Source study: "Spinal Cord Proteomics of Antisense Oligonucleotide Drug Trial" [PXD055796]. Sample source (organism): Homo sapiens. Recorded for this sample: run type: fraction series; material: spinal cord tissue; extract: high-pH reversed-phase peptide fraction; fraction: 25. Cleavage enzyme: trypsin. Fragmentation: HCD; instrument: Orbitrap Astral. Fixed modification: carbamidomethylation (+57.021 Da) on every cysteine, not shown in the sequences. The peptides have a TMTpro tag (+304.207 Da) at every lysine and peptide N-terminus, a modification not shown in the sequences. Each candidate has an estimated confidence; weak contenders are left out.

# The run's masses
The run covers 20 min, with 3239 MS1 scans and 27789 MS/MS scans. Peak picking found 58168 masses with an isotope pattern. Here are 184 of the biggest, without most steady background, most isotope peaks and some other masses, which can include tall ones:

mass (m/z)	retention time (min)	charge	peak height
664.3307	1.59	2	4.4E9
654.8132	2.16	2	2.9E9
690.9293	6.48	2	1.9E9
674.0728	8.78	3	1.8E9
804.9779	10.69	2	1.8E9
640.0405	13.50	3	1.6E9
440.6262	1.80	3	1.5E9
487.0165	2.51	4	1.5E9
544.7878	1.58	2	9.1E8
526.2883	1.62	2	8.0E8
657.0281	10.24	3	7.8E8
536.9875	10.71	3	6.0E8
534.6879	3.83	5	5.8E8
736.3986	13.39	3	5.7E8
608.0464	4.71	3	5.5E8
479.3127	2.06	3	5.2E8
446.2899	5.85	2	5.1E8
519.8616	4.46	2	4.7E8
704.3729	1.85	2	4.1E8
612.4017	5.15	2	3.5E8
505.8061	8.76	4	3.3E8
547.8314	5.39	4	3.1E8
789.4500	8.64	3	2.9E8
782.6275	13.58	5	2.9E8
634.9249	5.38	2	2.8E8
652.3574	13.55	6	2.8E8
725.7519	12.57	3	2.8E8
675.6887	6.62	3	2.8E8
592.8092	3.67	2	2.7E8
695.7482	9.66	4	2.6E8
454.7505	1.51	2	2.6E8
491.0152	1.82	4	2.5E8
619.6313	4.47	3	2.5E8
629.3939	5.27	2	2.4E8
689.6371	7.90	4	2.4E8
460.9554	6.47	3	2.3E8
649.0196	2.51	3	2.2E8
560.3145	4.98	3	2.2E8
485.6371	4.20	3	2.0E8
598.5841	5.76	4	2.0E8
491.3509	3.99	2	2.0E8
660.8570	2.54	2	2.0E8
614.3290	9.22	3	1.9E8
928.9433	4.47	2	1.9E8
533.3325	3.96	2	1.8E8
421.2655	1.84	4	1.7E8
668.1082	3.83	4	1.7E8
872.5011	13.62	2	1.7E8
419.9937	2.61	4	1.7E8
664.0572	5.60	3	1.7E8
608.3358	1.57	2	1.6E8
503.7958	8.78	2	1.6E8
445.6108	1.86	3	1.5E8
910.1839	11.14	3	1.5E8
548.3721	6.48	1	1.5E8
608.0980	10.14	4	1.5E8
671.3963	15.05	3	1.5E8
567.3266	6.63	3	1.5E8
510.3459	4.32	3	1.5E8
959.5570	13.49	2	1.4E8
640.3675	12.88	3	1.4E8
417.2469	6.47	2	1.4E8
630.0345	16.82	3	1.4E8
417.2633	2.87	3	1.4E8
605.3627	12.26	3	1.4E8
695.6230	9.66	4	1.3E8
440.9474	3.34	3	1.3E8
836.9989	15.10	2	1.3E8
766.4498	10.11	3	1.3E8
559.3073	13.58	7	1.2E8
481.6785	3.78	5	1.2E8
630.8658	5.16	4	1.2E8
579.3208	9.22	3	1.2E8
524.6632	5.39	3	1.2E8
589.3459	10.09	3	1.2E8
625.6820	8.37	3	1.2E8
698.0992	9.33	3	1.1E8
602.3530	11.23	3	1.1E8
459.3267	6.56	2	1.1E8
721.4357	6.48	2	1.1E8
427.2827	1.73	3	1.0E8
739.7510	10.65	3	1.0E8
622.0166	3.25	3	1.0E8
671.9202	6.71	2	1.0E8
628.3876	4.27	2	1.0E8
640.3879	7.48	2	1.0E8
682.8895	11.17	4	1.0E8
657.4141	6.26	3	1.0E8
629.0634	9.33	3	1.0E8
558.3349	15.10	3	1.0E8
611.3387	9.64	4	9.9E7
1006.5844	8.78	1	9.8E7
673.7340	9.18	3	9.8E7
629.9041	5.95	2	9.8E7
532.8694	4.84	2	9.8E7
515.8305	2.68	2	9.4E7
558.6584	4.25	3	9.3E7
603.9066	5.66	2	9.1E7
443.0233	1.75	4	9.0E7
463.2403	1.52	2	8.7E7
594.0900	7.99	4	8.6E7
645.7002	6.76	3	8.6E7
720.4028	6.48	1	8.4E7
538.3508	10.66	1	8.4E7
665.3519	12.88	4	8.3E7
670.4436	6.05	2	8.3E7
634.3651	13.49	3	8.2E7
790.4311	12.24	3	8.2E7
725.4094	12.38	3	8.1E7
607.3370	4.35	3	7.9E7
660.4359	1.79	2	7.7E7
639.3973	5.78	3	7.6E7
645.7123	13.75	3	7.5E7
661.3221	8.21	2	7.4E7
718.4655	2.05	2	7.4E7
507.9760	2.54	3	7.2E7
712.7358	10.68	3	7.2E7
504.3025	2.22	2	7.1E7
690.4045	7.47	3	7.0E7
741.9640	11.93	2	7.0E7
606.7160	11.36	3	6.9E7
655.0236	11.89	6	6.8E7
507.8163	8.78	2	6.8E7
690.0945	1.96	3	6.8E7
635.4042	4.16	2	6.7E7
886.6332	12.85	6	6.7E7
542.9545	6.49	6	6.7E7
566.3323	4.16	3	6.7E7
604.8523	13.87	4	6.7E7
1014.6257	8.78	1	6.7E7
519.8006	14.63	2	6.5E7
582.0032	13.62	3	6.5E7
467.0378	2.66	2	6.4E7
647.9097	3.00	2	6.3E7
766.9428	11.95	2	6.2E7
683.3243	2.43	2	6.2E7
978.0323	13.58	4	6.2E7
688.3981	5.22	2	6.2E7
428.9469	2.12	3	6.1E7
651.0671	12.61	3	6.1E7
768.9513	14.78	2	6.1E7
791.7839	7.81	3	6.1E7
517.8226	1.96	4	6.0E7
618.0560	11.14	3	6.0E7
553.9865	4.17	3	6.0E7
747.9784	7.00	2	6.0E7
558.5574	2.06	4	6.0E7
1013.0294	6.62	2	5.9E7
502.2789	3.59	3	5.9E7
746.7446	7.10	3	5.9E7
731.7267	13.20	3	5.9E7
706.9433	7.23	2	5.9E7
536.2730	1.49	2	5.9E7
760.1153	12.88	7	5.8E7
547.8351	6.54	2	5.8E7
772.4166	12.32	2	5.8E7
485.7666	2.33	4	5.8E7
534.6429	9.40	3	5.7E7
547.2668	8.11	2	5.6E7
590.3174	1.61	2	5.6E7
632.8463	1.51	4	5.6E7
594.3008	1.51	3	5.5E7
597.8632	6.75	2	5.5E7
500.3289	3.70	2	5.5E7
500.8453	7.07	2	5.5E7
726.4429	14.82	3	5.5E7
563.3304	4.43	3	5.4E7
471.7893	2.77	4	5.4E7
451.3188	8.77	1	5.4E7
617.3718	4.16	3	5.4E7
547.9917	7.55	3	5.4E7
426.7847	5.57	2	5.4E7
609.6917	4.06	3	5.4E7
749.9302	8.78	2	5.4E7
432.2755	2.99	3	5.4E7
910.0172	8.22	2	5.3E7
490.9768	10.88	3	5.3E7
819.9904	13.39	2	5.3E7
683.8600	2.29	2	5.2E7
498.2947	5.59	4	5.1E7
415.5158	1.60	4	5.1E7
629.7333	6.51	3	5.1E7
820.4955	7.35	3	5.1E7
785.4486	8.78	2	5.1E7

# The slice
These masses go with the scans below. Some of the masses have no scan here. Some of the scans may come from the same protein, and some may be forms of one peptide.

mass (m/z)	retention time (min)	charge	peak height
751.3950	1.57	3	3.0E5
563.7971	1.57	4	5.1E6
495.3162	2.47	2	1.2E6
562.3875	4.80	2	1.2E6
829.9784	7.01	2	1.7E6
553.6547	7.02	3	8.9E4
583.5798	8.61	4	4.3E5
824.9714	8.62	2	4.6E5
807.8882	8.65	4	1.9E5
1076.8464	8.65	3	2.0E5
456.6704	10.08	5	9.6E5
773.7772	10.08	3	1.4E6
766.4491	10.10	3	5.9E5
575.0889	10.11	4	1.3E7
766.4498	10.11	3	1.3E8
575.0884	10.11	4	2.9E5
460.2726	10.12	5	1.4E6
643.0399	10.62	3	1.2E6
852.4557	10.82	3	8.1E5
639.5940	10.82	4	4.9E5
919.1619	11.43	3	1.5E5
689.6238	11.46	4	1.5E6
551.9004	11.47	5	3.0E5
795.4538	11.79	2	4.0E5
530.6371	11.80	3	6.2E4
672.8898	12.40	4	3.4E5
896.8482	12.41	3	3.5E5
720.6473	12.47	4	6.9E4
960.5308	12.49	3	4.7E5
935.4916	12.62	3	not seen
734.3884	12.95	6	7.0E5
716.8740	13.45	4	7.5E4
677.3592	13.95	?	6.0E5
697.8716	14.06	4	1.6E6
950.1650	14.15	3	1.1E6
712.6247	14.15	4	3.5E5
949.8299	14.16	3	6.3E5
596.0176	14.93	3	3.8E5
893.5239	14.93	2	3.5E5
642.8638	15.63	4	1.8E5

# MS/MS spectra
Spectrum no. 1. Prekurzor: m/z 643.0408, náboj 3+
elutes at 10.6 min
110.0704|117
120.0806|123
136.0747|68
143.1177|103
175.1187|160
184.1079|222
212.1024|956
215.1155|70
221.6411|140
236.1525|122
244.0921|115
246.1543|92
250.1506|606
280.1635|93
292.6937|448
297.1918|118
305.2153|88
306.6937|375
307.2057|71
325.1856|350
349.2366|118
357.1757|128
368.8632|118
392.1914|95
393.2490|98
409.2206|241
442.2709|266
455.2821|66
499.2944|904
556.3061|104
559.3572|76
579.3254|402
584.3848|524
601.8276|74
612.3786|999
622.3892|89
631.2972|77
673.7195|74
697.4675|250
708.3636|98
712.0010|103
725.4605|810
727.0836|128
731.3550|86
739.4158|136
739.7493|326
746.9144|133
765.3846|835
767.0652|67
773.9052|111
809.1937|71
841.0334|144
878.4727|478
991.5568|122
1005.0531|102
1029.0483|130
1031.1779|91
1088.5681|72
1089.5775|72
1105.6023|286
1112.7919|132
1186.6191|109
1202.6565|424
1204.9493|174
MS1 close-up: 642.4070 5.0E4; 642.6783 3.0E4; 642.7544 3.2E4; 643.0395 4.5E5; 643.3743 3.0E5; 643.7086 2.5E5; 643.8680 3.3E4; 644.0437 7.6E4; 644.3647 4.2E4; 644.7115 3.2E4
Plausible peptides: {"HGLIPNLLGEGIYAR": "99%"}
From: Glycogen debranching enzyme (AGL, P35573)
Fragment matches: immonium H (110.07), immonium Y (136.07), y1 (175.12), PN-CO internal (184.11), PN internal (212.10), b1 2+ (221.64), GEG internal (244.09), y2 (246.15), b2 2+ (250.15), tag ion (305.22), b3 2+ (306.69), IPN internal (325.19), LGEG internal (357.18), y3-NH3 (392.19), y3 (409.22), b1 (442.27), b2 (499.29), y5 (579.33), a3 (584.38), y11 2+ (601.83), b3 (612.38), a4 (697.47), y6 (708.36), b4 (725.46), y7 (765.38), y8 (878.47), y9 (991.56), y10-NH3 (1088.57), y10-NH3 iso1 (1089.58), y10 (1105.60), y11 (1202.66)

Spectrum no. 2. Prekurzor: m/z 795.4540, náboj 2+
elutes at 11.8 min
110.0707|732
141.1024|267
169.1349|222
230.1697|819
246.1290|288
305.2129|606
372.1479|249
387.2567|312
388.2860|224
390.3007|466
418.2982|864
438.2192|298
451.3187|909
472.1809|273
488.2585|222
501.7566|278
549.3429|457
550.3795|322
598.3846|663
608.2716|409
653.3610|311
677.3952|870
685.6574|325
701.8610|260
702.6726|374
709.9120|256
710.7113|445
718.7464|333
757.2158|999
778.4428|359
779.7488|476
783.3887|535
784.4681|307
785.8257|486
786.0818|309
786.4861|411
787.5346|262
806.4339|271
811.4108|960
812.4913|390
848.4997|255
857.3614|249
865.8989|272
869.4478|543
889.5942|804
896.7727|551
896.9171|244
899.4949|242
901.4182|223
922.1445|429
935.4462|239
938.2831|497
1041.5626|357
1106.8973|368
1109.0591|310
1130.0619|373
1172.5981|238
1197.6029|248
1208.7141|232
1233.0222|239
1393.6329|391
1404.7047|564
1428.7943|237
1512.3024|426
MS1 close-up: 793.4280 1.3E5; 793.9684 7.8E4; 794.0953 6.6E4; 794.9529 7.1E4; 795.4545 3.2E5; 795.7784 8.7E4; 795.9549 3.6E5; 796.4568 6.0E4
Plausible peptides: {"LMQEWFK": "98%"}
From: [F-actin]-monooxygenase MICAL3 (MICAL3, Q7RTP6)
Fragment matches: tag ion (305.21), a1 (390.30), b1 (418.30), y1 (451.32), b2 (549.34), y2 (598.38), b3 (677.40), a4 (778.44), y3 (784.47), b4 (806.43), y5 (1041.56), y6 (1172.60)

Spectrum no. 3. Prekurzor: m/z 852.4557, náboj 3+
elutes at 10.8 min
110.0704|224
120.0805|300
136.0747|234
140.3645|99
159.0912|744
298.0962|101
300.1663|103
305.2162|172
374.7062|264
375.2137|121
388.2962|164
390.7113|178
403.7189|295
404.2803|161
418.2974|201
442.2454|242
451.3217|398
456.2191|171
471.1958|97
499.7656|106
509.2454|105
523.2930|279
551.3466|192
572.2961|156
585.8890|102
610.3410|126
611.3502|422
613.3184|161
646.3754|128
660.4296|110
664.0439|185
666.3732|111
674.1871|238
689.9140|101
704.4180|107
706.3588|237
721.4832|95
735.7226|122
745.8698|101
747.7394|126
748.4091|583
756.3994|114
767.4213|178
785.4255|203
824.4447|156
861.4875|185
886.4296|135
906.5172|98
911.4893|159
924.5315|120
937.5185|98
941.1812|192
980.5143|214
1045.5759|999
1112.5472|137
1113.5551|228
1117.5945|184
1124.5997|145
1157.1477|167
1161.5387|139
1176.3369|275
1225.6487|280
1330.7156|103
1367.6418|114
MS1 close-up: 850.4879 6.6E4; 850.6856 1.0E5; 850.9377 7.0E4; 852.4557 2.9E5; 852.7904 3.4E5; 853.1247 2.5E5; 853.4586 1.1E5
Plausible peptides: {"VFDTGSSNLWVPSIHCK": "99%"}
From: Cathepsin D (CTSD, P07339)
Fragment matches: immonium H (110.07), immonium F (120.08), immonium W (159.09), HC internal (298.10), y3 2+ (374.71), b1 (404.28), y1 (451.32), y6 2+ (523.29), b2 (551.35), y2 (611.35), b3 (666.37), y3 (748.41), b4 (767.42), b5 (824.44), y4 (861.49), b6 (911.49), b7-H2O (980.51), y6 (1045.58), b8 (1112.55), b9 (1225.65), y8 (1330.72)

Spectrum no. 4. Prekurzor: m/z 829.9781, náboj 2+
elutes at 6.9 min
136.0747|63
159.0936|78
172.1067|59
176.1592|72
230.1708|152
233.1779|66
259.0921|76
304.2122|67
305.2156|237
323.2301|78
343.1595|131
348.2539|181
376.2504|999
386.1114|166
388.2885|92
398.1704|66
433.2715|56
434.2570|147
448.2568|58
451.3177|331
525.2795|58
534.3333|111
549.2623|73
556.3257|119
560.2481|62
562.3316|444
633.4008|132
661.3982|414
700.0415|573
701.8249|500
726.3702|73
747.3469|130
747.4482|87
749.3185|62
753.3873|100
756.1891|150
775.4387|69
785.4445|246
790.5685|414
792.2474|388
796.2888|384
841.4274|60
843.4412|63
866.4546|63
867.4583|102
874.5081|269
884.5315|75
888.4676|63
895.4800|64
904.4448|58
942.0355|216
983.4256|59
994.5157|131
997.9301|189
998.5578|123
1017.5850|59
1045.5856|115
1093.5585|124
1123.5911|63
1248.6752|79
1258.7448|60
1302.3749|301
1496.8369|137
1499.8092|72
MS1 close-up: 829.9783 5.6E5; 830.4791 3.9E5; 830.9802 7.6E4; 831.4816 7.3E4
Plausible peptides: {"AWVGGVGNYK": "99%"}
From: Branched-chain-amino-acid aminotransferase, mitochondrial (BCAT2, O15382)
Fragment matches: immonium Y (136.07), immonium W (159.09), tag ion (305.22), a1 (348.25), b1 (376.25), y1 (451.32), a2 (534.33), b2 (562.33), a3 (633.40), b3 (661.40), a5 (747.45), b5 (775.44), y4 (785.44), b6 (874.51), y7 (998.56), b8 (1045.59)

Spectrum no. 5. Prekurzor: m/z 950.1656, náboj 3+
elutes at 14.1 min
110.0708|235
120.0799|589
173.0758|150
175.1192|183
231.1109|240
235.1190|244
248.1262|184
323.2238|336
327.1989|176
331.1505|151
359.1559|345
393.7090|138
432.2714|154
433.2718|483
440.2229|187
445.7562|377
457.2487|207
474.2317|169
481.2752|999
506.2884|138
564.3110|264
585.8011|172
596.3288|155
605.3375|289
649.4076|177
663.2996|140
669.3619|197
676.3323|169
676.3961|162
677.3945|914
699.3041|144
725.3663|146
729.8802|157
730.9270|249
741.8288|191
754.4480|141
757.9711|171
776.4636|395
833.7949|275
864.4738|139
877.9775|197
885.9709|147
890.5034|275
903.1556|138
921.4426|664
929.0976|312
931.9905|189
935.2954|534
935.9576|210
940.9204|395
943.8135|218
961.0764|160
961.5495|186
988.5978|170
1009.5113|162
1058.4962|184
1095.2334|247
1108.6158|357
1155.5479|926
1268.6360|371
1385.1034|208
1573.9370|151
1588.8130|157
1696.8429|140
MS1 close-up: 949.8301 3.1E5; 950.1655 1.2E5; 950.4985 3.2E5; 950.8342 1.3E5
Plausible peptides: {"QMLVNAFTEQILPHFSTEGPQR selected as M+1": "99%"}
From: Quinone oxidoreductase PIG3 (TP53I3, Q53FA7)
Fragment matches: immonium H (110.07), immonium F (120.08), y1 (175.12), PH internal (235.12), LVN internal (327.20), TEQ internal (359.16), b1 (433.27), y4-NH3 (440.22), y4 (457.25), b2 (564.31), a3 (649.41), b3 (677.39), PHFSTE internal (699.30), b4 (776.46), b5 (890.50), y8 (921.44), precursor-H2O 3+ (943.81), b6 (961.55), y9 (1058.50), b7 (1108.62), y10 (1155.55), y11 (1268.64)

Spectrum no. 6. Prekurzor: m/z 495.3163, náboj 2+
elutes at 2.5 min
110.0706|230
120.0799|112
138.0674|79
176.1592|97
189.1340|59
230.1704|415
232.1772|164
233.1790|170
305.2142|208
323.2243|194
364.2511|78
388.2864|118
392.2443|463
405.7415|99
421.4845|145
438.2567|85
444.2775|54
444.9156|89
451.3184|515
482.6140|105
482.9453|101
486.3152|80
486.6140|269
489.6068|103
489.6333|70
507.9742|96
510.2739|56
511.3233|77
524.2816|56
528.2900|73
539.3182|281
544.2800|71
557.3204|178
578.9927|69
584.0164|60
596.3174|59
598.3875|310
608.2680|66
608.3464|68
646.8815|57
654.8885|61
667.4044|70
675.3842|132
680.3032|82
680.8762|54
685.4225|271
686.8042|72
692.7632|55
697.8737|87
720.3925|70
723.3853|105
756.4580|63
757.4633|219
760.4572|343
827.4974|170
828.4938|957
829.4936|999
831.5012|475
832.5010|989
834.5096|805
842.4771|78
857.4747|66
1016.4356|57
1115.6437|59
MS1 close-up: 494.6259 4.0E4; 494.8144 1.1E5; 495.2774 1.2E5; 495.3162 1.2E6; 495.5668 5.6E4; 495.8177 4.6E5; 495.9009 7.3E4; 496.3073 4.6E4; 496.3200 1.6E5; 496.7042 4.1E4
Plausible peptides: no confident match

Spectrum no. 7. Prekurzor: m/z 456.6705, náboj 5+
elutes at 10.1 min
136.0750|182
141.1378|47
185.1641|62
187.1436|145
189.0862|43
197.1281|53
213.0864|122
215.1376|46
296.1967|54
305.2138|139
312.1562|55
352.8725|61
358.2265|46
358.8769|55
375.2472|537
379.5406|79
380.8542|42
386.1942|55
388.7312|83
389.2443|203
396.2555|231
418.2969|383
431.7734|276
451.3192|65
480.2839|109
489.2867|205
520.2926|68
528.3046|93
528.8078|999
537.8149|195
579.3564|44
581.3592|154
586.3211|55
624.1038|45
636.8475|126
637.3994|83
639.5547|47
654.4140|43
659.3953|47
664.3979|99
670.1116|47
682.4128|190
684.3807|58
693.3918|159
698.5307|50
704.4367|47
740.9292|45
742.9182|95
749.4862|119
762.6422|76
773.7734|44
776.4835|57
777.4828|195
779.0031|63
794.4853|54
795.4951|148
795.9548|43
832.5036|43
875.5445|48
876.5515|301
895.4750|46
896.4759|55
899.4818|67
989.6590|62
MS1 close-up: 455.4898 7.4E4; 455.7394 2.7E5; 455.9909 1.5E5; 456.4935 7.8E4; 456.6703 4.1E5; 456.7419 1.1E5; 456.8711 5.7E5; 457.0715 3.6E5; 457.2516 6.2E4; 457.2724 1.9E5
Plausible peptides: no peptide assigned

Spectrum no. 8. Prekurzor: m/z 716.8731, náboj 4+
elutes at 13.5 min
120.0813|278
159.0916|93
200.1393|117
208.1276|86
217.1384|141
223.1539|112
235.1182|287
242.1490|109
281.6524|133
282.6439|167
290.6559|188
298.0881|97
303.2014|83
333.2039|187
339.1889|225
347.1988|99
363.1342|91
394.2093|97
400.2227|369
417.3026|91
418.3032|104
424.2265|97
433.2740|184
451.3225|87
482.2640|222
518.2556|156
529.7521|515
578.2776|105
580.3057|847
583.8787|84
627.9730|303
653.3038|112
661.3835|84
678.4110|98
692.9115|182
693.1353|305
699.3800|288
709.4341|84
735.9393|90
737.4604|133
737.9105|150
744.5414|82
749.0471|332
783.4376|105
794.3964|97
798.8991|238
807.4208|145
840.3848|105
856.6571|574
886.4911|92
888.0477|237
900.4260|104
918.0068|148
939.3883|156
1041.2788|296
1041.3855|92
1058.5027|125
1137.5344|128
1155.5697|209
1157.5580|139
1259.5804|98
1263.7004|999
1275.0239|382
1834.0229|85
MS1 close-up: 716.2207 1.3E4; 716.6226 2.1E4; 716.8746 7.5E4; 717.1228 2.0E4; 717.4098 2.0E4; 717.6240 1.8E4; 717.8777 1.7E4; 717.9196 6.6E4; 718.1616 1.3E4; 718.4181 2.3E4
Plausible peptides: {"QM[Oxidation]LVNAFTEQILPHFSTEGPQR selected as M+1": "45%"}
From: Quinone oxidoreductase PIG3 (TP53I3, Q53FA7), if the peptide is right
Fragment matches: immonium F (120.08), y3 (400.22), b1 (433.27), y9 2+ (529.75), y10 2+ (578.28), b2 (580.31), y9 (1058.50), y10-H2O (1137.53), y10 (1155.57)

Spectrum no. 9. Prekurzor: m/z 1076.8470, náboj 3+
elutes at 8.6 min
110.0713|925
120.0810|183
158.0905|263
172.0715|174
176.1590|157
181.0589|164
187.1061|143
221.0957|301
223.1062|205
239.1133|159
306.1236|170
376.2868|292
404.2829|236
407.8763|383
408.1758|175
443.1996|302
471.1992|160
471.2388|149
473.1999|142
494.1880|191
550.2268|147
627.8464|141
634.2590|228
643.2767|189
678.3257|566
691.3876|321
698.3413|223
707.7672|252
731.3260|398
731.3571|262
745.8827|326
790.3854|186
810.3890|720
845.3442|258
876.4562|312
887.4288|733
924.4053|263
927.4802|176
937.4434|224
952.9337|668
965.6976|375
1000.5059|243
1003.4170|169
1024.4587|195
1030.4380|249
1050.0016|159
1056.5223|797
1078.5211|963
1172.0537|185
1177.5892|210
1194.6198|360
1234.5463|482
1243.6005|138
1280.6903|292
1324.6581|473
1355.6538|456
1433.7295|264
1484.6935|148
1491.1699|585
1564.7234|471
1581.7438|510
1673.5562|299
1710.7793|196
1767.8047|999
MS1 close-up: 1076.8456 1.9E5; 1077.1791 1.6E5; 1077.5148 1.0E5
Plausible peptides: {"VELDDSDVFHGEPEPEELPGGTGSQQR": "99%"}
From: Rho guanine nucleotide exchange factor 11 (ARHGEF11, O15085)
Fragment matches: immonium H (110.07), immonium F (120.08), y1-NH3 (158.09), a1 (376.29), b1 (404.28), FHGE internal (471.20), y13 2+ (678.33), b10 2+ (731.36), y8 (790.39), b5 (876.46), y9 (887.43), b14 2+ (937.44), y18 2+ (952.93), y10 (1000.51), b7 (1078.52), b8 (1177.59), y23 2+ (1234.55), b9 (1324.66), y13 (1355.65), y14 (1484.69), y15-NH3 (1564.72), y15 (1581.74), y16 (1710.78), y17 (1767.80)

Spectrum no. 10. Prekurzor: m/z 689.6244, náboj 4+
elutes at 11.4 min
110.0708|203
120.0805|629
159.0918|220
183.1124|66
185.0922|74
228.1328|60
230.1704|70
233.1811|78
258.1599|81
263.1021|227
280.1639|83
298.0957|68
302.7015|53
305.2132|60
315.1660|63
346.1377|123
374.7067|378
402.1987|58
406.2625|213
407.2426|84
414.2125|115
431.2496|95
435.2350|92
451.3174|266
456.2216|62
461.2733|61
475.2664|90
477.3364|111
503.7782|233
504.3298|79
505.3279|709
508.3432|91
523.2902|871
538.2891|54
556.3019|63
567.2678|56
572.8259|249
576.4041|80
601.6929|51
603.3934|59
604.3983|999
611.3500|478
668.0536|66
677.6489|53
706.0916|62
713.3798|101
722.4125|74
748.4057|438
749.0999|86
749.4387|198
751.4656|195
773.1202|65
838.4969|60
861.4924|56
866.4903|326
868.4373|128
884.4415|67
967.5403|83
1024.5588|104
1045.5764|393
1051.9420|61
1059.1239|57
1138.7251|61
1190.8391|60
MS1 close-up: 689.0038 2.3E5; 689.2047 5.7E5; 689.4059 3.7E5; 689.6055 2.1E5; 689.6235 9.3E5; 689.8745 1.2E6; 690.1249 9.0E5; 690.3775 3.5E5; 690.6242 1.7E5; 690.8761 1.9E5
Against scan 3, the neutral mass is about 200.12 Da heavier. Recurring here: scan 3's y1, y2, y3, y3 2+, y4, y6 and y6 2+. Shifted by that mass: that scan's b1 to 604.40 (b3 here), b2 to 751.47 (b4 here), b3 to 866.49 (b5 here), b4 to 967.54 (b6 here), b5 to 1024.56 (b7 here).
Plausible peptides: {"TVVFDTGSSNLWVPSIHCK": "99%"}
From: Cathepsin D (CTSD, P07339)
Fragment matches: immonium H (110.07), immonium F (120.08), immonium W (159.09), PS internal (185.09), NL internal (228.13), FD internal (263.10), HC internal (298.10), tag ion (305.21), SNL internal (315.17), GSSN internal (346.14), y3 2+ (374.71), SSNL internal (402.20), b1 (406.26), NLW internal (414.21), y4 2+ (431.25), PSIH internal (435.24), y1 (451.32), a2 (477.34), b2 (505.33), y6 2+ (523.29), y7 2+ (572.83), a3 (576.40), b3 (604.40), y2 (611.35), y9 2+ (722.41), y3 (748.41), b4 (751.47), a5 (838.50), y4 (861.49), b5 (866.49), b6 (967.54), b7 (1024.56), y6 (1045.58)

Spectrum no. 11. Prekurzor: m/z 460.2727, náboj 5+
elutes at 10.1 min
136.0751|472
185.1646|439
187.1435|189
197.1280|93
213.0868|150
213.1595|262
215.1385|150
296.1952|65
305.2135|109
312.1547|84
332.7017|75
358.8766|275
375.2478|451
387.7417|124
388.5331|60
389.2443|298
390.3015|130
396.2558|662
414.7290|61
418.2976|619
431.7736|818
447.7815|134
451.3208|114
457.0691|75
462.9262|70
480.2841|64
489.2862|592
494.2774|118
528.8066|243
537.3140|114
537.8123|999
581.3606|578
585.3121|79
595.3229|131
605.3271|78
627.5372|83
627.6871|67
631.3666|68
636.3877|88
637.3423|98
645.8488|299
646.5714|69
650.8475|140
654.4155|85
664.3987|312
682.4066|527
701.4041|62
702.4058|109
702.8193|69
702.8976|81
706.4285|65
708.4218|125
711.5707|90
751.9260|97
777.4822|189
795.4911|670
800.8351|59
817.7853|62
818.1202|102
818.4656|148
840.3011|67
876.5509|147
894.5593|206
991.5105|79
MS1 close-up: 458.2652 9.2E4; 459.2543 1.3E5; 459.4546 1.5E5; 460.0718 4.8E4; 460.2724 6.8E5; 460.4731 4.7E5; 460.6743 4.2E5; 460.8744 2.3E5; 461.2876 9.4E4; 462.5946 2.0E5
Plausible peptides: {"LYTLVLTDPDAPSRK": "99%"}
From: Phosphatidylethanolamine-binding protein 1 (PEBP1, P30086)
Fragment matches: immonium Y (136.08), LV-CO internal (185.16), TL-CO internal (187.14), TL-H2O internal (197.13), DP internal (213.09), LV internal (213.16), TL internal (215.14), tag ion (305.21), y7 3+ (358.88), y4-NH3 2+ (387.74), a1 (390.30), y4 2+ (396.26), b1 (418.30), y5 2+ (431.77), y1 (451.32), y6-H2O 2+ (480.28), y6 2+ (489.29), y7-H2O 2+ (528.81), y7 2+ (537.81), b2 (581.36), y8 2+ (595.32), y9-NH3 2+ (637.34), y9 2+ (645.85), a3 (654.42), b3-H2O (664.40), b3 (682.41), y11 2+ (751.93), b4-H2O (777.48), b4 (795.49), b5-H2O (876.55), b5 (894.56)

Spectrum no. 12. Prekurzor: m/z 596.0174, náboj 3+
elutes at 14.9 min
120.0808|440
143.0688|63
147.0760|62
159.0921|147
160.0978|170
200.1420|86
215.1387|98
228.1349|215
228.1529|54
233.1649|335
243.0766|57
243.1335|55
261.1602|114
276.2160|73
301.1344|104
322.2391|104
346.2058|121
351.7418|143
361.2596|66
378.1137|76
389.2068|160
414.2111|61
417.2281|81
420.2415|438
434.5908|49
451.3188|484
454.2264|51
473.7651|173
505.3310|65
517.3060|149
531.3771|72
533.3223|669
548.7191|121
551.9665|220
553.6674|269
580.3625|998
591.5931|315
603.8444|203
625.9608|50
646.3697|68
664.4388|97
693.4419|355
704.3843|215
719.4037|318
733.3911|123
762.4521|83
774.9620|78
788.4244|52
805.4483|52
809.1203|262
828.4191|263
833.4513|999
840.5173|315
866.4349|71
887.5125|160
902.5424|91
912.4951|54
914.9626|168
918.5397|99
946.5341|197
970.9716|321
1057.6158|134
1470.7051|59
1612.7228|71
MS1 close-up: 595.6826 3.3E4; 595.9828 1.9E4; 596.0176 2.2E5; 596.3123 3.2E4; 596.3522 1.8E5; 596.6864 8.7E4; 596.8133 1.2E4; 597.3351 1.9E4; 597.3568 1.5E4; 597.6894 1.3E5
Plausible peptides: {"DIWNIFLEK": "99%"}
From: Rho guanine nucleotide exchange factor 11 (ARHGEF11, O15085)
Fragment matches: immonium F (120.08), immonium W (159.09), LE-CO internal (215.14), NI internal (228.13), IF-CO internal (233.16), LE internal (243.13), IF internal (261.16), IWN internal (414.21), b1 (420.24), y1 (451.32), a2 (505.33), b2 (533.32), y2 (580.36), y3 (693.44), b3 (719.40), a4 (805.45), b4 (833.45), y4 (840.52), a5 (918.54), b5 (946.53)

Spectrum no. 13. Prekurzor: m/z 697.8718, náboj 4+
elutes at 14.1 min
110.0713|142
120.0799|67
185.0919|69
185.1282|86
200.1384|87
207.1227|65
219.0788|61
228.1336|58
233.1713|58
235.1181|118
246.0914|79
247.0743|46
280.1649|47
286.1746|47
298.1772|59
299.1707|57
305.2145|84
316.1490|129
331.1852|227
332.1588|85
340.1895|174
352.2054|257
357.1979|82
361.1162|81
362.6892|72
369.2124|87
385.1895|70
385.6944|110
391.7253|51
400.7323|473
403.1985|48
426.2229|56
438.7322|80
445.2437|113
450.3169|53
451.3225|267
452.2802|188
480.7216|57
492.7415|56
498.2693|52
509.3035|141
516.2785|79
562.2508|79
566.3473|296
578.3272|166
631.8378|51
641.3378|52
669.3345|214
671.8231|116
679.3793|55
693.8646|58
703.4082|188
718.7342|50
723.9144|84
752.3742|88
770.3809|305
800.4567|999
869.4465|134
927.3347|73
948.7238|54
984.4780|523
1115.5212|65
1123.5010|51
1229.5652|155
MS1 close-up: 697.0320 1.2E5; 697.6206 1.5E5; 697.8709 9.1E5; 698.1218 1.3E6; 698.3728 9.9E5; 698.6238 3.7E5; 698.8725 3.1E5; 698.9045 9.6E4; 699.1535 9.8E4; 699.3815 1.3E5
Plausible peptides: {"FGCTVDMNIALTTFIPHDK": "99%"}
From: Glycogen debranching enzyme (AGL, P35573)
Fragment matches: immonium H (110.07), immonium F (120.08), IA internal (185.13), NI-CO internal (200.14), PH-CO internal (207.12), DM-CO internal (219.08), NI internal (228.13), PH internal (235.12), MN internal (246.09), DM internal (247.07), ALT internal (286.17), NIA internal (299.17), tag ion (305.21), TVD internal (316.15), y3 2+ (352.21), DMN internal (361.12), y4-H2O 2+ (391.73), y4 2+ (400.73), y1 (451.32), b1 (452.28), b2 (509.30), y2 (566.35), a3 (641.34), b3 (669.33), y3 (703.41), y10 2+ (723.91), b4-H2O (752.37), b4 (770.38), y4 (800.46), b5 (869.45), b6 (984.48), b7 (1115.52), b8 (1229.57)

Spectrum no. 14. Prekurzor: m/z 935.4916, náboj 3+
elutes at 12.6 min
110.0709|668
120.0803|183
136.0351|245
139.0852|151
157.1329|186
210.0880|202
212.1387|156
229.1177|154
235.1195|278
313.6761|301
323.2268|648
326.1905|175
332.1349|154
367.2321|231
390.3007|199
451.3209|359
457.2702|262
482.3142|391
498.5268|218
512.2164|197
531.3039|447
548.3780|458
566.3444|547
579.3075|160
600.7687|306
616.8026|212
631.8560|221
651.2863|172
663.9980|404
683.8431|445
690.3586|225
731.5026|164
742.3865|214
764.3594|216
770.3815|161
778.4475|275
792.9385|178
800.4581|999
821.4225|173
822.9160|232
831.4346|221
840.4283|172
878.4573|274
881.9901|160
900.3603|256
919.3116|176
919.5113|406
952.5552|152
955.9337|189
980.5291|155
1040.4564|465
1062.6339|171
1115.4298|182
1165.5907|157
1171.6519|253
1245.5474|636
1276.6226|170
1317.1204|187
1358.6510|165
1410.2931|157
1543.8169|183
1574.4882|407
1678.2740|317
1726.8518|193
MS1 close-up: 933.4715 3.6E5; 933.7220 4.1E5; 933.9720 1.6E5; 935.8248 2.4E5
Relative to scan 13, this peptide measures about 15.99 Da heavier. The peaks in common include that scan's b4, y1, y2 and y4. Moved by the same mass: scan 13's b8 to 1245.55.
Plausible peptides: {"FGCTVDM[Oxidation]NIALTTFIPHDK": "90%"}
From: Glycogen debranching enzyme (AGL, P35573)
Fragment matches: immonium H (110.07), immonium F (120.08), y1 (451.32), y5 2+ (457.27), y2 (566.34), y8 2+ (631.86), a4 (742.39), b4 (770.38), y4 (800.46), b8 (1245.55), b9 (1358.65), b13-H2O (1726.85)

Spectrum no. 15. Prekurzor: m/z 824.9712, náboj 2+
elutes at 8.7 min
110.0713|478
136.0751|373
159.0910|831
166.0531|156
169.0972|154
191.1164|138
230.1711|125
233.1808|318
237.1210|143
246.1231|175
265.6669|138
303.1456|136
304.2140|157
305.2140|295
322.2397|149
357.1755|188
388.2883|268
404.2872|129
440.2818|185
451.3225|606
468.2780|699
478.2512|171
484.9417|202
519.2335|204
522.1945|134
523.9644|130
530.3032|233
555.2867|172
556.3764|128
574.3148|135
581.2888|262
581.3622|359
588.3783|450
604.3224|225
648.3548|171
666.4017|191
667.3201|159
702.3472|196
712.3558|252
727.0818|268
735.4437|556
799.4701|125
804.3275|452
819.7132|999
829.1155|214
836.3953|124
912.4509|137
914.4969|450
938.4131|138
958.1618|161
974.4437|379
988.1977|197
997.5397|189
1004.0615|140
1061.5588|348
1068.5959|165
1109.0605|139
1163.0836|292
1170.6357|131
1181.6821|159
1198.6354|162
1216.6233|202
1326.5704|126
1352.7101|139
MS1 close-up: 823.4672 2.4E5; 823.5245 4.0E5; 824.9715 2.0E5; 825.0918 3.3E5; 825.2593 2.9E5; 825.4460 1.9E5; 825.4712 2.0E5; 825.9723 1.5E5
Plausible peptides: {"YIAFDFHK": "99%"}
From: Phosphatidylinositol-3-phosphatase SAC1 (SACM1L, Q9NTJ5)
Fragment matches: immonium H (110.07), immonium Y (136.08), tag ion (305.21), a1 (440.28), y1 (451.32), b1 (468.28), b2 (581.36), y2 (588.38), y3 (735.44), b4 (799.47), b5 (914.50), y5 (997.54), b6 (1061.56), y6 (1068.60), a7 (1170.64), y7 (1181.68), b7 (1198.64)

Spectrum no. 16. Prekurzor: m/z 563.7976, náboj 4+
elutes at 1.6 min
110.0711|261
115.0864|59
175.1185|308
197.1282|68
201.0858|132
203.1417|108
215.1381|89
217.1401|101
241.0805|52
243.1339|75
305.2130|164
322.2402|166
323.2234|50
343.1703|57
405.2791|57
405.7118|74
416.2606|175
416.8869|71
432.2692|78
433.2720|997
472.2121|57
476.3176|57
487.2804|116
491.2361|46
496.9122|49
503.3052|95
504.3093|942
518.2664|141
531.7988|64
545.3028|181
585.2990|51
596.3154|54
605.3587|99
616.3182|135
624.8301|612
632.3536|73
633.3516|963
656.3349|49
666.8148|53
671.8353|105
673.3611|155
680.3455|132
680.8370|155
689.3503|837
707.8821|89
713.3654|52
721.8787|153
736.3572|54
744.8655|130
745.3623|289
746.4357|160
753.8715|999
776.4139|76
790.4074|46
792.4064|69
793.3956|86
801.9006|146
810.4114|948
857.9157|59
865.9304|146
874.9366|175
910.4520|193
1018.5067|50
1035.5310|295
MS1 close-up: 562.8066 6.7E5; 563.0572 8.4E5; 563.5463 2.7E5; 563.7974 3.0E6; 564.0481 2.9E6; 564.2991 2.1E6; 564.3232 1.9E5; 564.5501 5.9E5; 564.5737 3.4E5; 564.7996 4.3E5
Plausible peptides: {"QAELEEGRPQHQEQLR": "99%"}
From: Golgi integral membrane protein 4 (GOLIM4, O00461)
Fragment matches: immonium H (110.07), y1 (175.12), AE internal (201.09), EL-CO internal (215.14), EL internal (243.13), tag ion (305.21), EGR internal (343.17), a1 (405.28), y6 2+ (405.71), y3 (416.26), y10 3+ (416.89), b1 (433.27), EEGR internal (472.21), a2 (476.32), b2-NH3 (487.28), PQHQ internal (491.24), b2 (504.31), y8 2+ (518.27), y4 (545.30), y9 2+ (596.32), a3 (605.36), b3-NH3 (616.32), y10 2+ (624.83), b3 (633.35), y5-NH3 (656.33), y5 (673.36), y11-H2O 2+ (680.35), y11-NH3 2+ (680.84), y11 2+ (689.35), b10-NH3 2+ (713.37), b10 2+ (721.88), y12-H2O 2+ (744.87), y12-NH3 2+ (745.36), b4 (746.44), y12 2+ (753.87), b11 2+ (790.41), y6-H2O (792.41), y6-NH3 (793.40), y13-NH3 2+ (801.90), y14-H2O 2+ (865.93), y14 2+ (874.94), y15 2+ (910.45), y8-NH3 (1018.51), y8 (1035.53)

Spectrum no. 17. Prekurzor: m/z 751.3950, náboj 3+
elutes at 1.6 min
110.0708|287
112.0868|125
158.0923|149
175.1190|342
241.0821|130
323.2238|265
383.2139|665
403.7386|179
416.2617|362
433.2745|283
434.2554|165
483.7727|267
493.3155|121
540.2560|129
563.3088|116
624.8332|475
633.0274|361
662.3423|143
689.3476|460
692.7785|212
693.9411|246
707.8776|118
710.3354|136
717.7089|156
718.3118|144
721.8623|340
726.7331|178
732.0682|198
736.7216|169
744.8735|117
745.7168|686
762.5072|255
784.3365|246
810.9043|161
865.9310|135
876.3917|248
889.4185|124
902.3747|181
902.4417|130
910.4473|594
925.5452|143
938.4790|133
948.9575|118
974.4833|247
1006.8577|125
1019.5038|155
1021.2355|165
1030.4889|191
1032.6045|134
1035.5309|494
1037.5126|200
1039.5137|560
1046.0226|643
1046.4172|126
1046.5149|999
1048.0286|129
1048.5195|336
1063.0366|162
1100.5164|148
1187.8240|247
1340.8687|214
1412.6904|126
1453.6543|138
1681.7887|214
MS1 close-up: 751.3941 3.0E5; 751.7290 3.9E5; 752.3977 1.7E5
Same neutral mass as scan 16, at another charge and at about the same time. Recurring here: scan 16's b1, y1, y3, y8, y10 2+, y11 2+ and y15 2+.
Plausible peptides: {"QAELEEGRPQHQEQLR": "90%"}
From: Golgi integral membrane protein 4 (GOLIM4, O00461)
Fragment matches: immonium H (110.07), immonium R-NH3 (112.09), y1-NH3 (158.09), y1 (175.12), y3 (416.26), b1 (433.27), y10 2+ (624.83), y11 2+ (689.35), y12-H2O 2+ (744.87), precursor-NH3 3+ (745.72), y14-H2O 2+ (865.93), y15 2+ (910.45), y7 (938.48), b14-NH3 2+ (974.48), y8 (1035.53), b15 2+ (1039.51)

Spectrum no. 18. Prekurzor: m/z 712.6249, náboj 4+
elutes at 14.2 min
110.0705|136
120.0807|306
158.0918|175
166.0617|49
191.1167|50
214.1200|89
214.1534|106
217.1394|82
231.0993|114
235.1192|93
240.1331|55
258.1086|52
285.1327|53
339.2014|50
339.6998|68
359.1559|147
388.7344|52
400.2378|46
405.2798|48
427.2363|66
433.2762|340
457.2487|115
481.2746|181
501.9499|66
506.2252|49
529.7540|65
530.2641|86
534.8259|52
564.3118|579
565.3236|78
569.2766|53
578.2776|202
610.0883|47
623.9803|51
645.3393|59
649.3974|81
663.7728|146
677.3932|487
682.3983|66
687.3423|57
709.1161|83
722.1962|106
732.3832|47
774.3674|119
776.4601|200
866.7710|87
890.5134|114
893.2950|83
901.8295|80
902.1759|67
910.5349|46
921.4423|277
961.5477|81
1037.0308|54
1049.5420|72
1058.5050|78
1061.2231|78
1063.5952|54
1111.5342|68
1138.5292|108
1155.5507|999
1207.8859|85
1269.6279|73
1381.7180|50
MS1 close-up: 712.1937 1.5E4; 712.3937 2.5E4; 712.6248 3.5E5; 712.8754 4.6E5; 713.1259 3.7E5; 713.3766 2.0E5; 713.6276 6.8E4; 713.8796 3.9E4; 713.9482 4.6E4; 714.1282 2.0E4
Plausible peptides: {"QMLVNAFTEQILPHFSTEGPQR": "99%"}
From: Quinone oxidoreductase PIG3 (TP53I3, Q53FA7)
Fragment matches: immonium H (110.07), immonium F (120.08), y1-NH3 (158.09), VN internal (214.12), TE internal (231.10), PH internal (235.12), EQ internal (258.11), y5-NH3 2+ (285.13), TEQ internal (359.16), y3 (400.24), a1 (405.28), b1 (433.28), y4 (457.25), FTEQ internal (506.23), y9 2+ (529.75), b2 (564.31), y5-NH3 (569.28), y10 2+ (578.28), a3 (649.40), b3 (677.39), y6 (687.34), y7 (774.37), b4 (776.46), b5 (890.51), y8 (921.44), b6 (961.55), y9 (1058.51), y10-NH3 (1138.53), y10 (1155.55), y12 (1381.72)

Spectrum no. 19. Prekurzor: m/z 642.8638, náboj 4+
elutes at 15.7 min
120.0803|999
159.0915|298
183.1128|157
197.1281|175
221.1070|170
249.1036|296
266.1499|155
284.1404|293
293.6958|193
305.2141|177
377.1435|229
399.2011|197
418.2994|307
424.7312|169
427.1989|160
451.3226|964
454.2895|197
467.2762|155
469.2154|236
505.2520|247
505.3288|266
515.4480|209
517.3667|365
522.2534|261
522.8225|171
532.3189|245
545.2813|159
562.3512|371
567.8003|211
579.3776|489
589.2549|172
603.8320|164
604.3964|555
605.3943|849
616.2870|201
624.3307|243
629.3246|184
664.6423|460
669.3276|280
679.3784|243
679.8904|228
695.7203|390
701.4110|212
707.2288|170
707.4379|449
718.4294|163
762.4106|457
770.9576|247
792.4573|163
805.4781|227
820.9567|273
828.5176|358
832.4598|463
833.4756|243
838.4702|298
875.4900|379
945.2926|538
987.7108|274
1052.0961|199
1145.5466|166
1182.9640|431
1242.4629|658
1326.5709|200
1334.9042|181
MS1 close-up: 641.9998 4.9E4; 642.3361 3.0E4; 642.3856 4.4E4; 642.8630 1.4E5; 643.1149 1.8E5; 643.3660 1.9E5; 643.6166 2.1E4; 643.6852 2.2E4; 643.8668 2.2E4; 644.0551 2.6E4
Plausible peptides: {"ISVNN[Deamidated]VLPVFDNLMQQK": "80%", "ISVNNVLPVFDN[Deamidated]LMQQK": "10%", "ISVN[Deamidated]NVLPVFDNLMQQK": "5%"}
From: Cathepsin D (CTSD, P07339)
Fragment matches (top candidate): immonium F (120.08), tag ion (305.21), FDN internal (377.14), b1 (418.30), y1 (451.32), b2 (505.33), y2-NH3 (562.35), y2 (579.38), b3 (604.40), b4-NH3 (701.41), y3 (707.44), b4 (718.43), y10 2+ (762.41), b5 (833.48), y4 (838.47)

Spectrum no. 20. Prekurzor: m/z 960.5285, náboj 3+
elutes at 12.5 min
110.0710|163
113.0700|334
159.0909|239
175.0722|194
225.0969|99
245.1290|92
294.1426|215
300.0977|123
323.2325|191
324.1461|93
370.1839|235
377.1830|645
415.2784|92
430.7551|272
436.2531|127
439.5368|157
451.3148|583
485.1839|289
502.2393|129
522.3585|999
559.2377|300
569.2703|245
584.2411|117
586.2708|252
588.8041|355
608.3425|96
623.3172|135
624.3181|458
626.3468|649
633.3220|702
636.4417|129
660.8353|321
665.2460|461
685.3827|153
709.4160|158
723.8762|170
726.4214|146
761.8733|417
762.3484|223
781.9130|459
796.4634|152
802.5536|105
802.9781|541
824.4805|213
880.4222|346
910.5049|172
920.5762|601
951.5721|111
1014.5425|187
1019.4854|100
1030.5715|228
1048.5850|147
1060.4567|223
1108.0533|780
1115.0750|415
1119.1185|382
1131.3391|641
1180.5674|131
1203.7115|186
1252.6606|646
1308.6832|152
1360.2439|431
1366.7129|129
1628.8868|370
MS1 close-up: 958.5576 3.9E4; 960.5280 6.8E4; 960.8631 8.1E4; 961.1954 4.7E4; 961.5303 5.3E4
Plausible peptides: {"ASYVAWGHSTVVNPWGEVLAK": "90%"}
From: Omega-amidase NIT2 (NIT2, Q9NQR4)
Fragment matches: immonium H (110.07), immonium W (159.09), y1 (451.31), y2 (522.36), PWGEV internal (569.27), b8 2+ (588.80), b3-H2O (608.34), b9-H2O 2+ (623.32), b3 (626.35), b12 2+ (781.91), b5 (796.46), y6 (920.58), y18-NH3 2+ (1119.12), y8 (1203.71), y20 2+ (1252.66)

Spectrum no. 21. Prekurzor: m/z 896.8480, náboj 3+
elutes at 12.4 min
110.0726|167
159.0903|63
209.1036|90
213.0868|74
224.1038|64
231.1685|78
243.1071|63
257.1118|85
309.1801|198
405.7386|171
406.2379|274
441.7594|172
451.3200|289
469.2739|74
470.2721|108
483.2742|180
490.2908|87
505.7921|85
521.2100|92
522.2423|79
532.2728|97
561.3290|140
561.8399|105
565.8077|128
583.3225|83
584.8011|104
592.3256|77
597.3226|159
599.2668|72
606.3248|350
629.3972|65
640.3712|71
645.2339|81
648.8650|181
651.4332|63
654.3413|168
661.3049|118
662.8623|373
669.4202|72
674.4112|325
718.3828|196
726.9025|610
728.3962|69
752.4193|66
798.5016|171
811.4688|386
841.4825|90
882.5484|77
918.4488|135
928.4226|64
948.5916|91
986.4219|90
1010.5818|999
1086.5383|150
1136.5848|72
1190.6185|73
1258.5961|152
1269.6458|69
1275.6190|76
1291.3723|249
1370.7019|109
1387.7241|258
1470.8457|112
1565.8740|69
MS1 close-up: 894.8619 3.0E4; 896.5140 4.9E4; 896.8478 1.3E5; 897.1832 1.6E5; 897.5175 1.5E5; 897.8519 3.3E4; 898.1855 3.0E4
Plausible peptides: {"ANALHATNNLQIIPDFSLK": "99%"}
From: Rabankyrin-5 (ANKFY1, Q9P2R3)
Fragment matches: immonium H (110.07), HA internal (209.10), PD internal (213.09), b5 2+ (406.24), b6 2+ (441.76), y1 (451.32), NLQI internal (469.27), b7-H2O 2+ (483.27), b2 (490.29), y6 2+ (505.79), b3 (561.33), b9-H2O 2+ (597.32), b9 2+ (606.32), y3 (651.43), b10 2+ (662.86), b4 (674.41), b11-NH3 2+ (718.38), b11 2+ (726.90), y4 (798.50), b5 (811.47), y6 (1010.58), b12 (1565.87)

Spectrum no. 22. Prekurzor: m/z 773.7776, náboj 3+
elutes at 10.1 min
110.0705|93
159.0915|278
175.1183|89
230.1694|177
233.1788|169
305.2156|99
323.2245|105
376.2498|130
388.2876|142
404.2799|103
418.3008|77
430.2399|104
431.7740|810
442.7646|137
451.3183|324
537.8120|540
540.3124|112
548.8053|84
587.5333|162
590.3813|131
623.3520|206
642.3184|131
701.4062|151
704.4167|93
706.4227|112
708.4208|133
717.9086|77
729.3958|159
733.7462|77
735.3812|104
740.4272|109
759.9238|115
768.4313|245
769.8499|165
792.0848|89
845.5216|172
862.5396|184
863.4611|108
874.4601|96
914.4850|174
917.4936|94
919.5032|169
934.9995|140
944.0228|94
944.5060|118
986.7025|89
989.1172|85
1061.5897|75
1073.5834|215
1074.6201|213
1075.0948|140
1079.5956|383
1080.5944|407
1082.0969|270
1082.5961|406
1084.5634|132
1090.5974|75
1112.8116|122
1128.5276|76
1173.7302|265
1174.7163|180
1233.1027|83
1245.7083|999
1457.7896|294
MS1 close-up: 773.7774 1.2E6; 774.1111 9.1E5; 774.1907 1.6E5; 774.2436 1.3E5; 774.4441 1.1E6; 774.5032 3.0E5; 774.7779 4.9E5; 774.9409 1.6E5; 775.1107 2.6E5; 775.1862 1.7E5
Plausible peptides: unknown

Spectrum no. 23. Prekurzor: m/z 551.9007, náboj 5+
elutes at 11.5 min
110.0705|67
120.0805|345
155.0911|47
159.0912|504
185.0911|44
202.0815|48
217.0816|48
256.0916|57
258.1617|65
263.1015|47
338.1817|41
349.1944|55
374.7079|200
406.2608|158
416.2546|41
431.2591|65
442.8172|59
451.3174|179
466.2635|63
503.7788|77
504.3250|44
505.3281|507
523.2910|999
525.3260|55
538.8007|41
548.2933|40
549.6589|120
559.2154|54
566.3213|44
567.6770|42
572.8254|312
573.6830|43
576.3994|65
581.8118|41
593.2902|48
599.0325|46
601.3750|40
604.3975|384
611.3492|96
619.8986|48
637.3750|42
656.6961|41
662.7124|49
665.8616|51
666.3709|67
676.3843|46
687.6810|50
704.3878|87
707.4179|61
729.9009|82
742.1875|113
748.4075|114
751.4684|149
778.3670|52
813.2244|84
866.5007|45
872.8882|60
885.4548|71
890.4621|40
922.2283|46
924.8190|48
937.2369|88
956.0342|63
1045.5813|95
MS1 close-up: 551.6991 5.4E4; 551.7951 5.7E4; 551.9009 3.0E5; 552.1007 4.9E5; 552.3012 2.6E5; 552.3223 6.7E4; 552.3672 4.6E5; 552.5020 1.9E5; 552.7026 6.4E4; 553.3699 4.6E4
The same neutral mass as scan 10, in a different charge state and at about the same time. Shared peaks include that scan's b5, y1, y2, y3, y3 2+, y6, y6 2+ and y7 2+.
Plausible peptides: {"TVVFDTGSSNLWVPSIHCK": "99%"}
From: Cathepsin D (CTSD, P07339)
Fragment matches: immonium H (110.07), immonium F (120.08), immonium W (159.09), PS internal (185.09), SN internal (202.08), DT internal (217.08), FD internal (263.10), SIH internal (338.18), y6 3+ (349.19), y3 2+ (374.71), b1 (406.26), y1 (451.32), b2 (505.33), y6 2+ (523.29), precursor-H2O 5+ (548.29), y7 2+ (572.83), a3 (576.40), b3 (604.40), y2 (611.35), y8 2+ (665.86), y3 (748.41), b4 (751.47), b5 (866.50), y6 (1045.58)

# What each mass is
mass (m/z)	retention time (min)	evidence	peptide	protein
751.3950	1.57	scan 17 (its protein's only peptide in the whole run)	QAELEEGRPQHQEQLR	GOLIM4 (rests on one peptide)
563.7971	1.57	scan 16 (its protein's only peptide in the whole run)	QAELEEGRPQHQEQLR	GOLIM4 (rests on one peptide)
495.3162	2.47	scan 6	unknown	-
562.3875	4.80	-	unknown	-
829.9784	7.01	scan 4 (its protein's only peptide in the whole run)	AWVGGVGNYK	BCAT2 (rests on one peptide)
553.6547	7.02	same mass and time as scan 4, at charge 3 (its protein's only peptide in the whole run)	AWVGGVGNYK	BCAT2 (rests on one peptide)
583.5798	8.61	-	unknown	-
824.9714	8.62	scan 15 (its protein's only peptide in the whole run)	YIAFDFHK	SACM1L (rests on one peptide)
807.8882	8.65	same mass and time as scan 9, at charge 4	VELDDSDVFHGEPEPEELPGGTGSQQR	ARHGEF11
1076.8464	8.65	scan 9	VELDDSDVFHGEPEPEELPGGTGSQQR	ARHGEF11
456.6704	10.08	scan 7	unknown	-
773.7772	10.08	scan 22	unknown	-
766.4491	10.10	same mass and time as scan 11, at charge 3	LYTLVLTDPDAPSRK	PEBP1
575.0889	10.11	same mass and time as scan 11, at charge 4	LYTLVLTDPDAPSRK	PEBP1
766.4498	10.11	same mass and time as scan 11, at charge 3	LYTLVLTDPDAPSRK	PEBP1
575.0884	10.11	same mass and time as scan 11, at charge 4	LYTLVLTDPDAPSRK	PEBP1
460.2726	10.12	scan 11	LYTLVLTDPDAPSRK	PEBP1
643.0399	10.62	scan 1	HGLIPNLLGEGIYAR	AGL
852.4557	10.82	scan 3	VFDTGSSNLWVPSIHCK	CTSD
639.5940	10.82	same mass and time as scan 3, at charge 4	VFDTGSSNLWVPSIHCK	CTSD
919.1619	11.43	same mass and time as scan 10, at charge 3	TVVFDTGSSNLWVPSIHCK	CTSD
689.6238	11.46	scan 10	TVVFDTGSSNLWVPSIHCK	CTSD
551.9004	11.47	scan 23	TVVFDTGSSNLWVPSIHCK	CTSD
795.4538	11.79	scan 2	LMQEWFK	MICAL3
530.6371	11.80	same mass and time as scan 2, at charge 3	LMQEWFK	MICAL3
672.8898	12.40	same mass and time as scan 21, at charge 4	ANALHATNNLQIIPDFSLK	ANKFY1
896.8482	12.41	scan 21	ANALHATNNLQIIPDFSLK	ANKFY1
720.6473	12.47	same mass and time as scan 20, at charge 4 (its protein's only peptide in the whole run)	ASYVAWGHSTVVNPWGEVLAK	NIT2 (rests on one peptide)
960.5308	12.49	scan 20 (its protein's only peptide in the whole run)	ASYVAWGHSTVVNPWGEVLAK	NIT2 (rests on one peptide)
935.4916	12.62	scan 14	FGCTVDM[Oxidation]NIALTTFIPHDK	AGL
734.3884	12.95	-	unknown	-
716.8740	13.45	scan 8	QM[Oxidation]LVNAFTEQILPHFSTEGPQR selected as M+1 (only a guess)	TP53I3, if the peptide is right
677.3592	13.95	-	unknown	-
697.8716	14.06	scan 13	FGCTVDMNIALTTFIPHDK	AGL
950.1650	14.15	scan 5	QMLVNAFTEQILPHFSTEGPQR selected as M+1	TP53I3
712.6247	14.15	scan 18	QMLVNAFTEQILPHFSTEGPQR	TP53I3
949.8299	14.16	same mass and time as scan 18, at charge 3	QMLVNAFTEQILPHFSTEGPQR	TP53I3
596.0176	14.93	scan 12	DIWNIFLEK	ARHGEF11
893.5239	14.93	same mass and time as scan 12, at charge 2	DIWNIFLEK	ARHGEF11
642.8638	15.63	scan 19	ISVNN[Deamidated]VLPVFDNLMQQK (site uncertain)	CTSD

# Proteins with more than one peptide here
- Scans 1, 13 and 14: 2 peptides of Glycogen debranching enzyme (AGL, P35573). These scans cover residues 344-362 and 1133-1147 of its 1532 residues.
- Scans 3, 10, 19 and 23: 3 peptides of Cathepsin D (CTSD, P07339). These scans cover residues 93-111 and 206-222 of its 412 residues.
- Scans 9 and 12: 2 peptides of Rho guanine nucleotide exchange factor 11 (ARHGEF11, O15085). These scans cover residues 363-371 and 1112-1138 of its 1522 residues.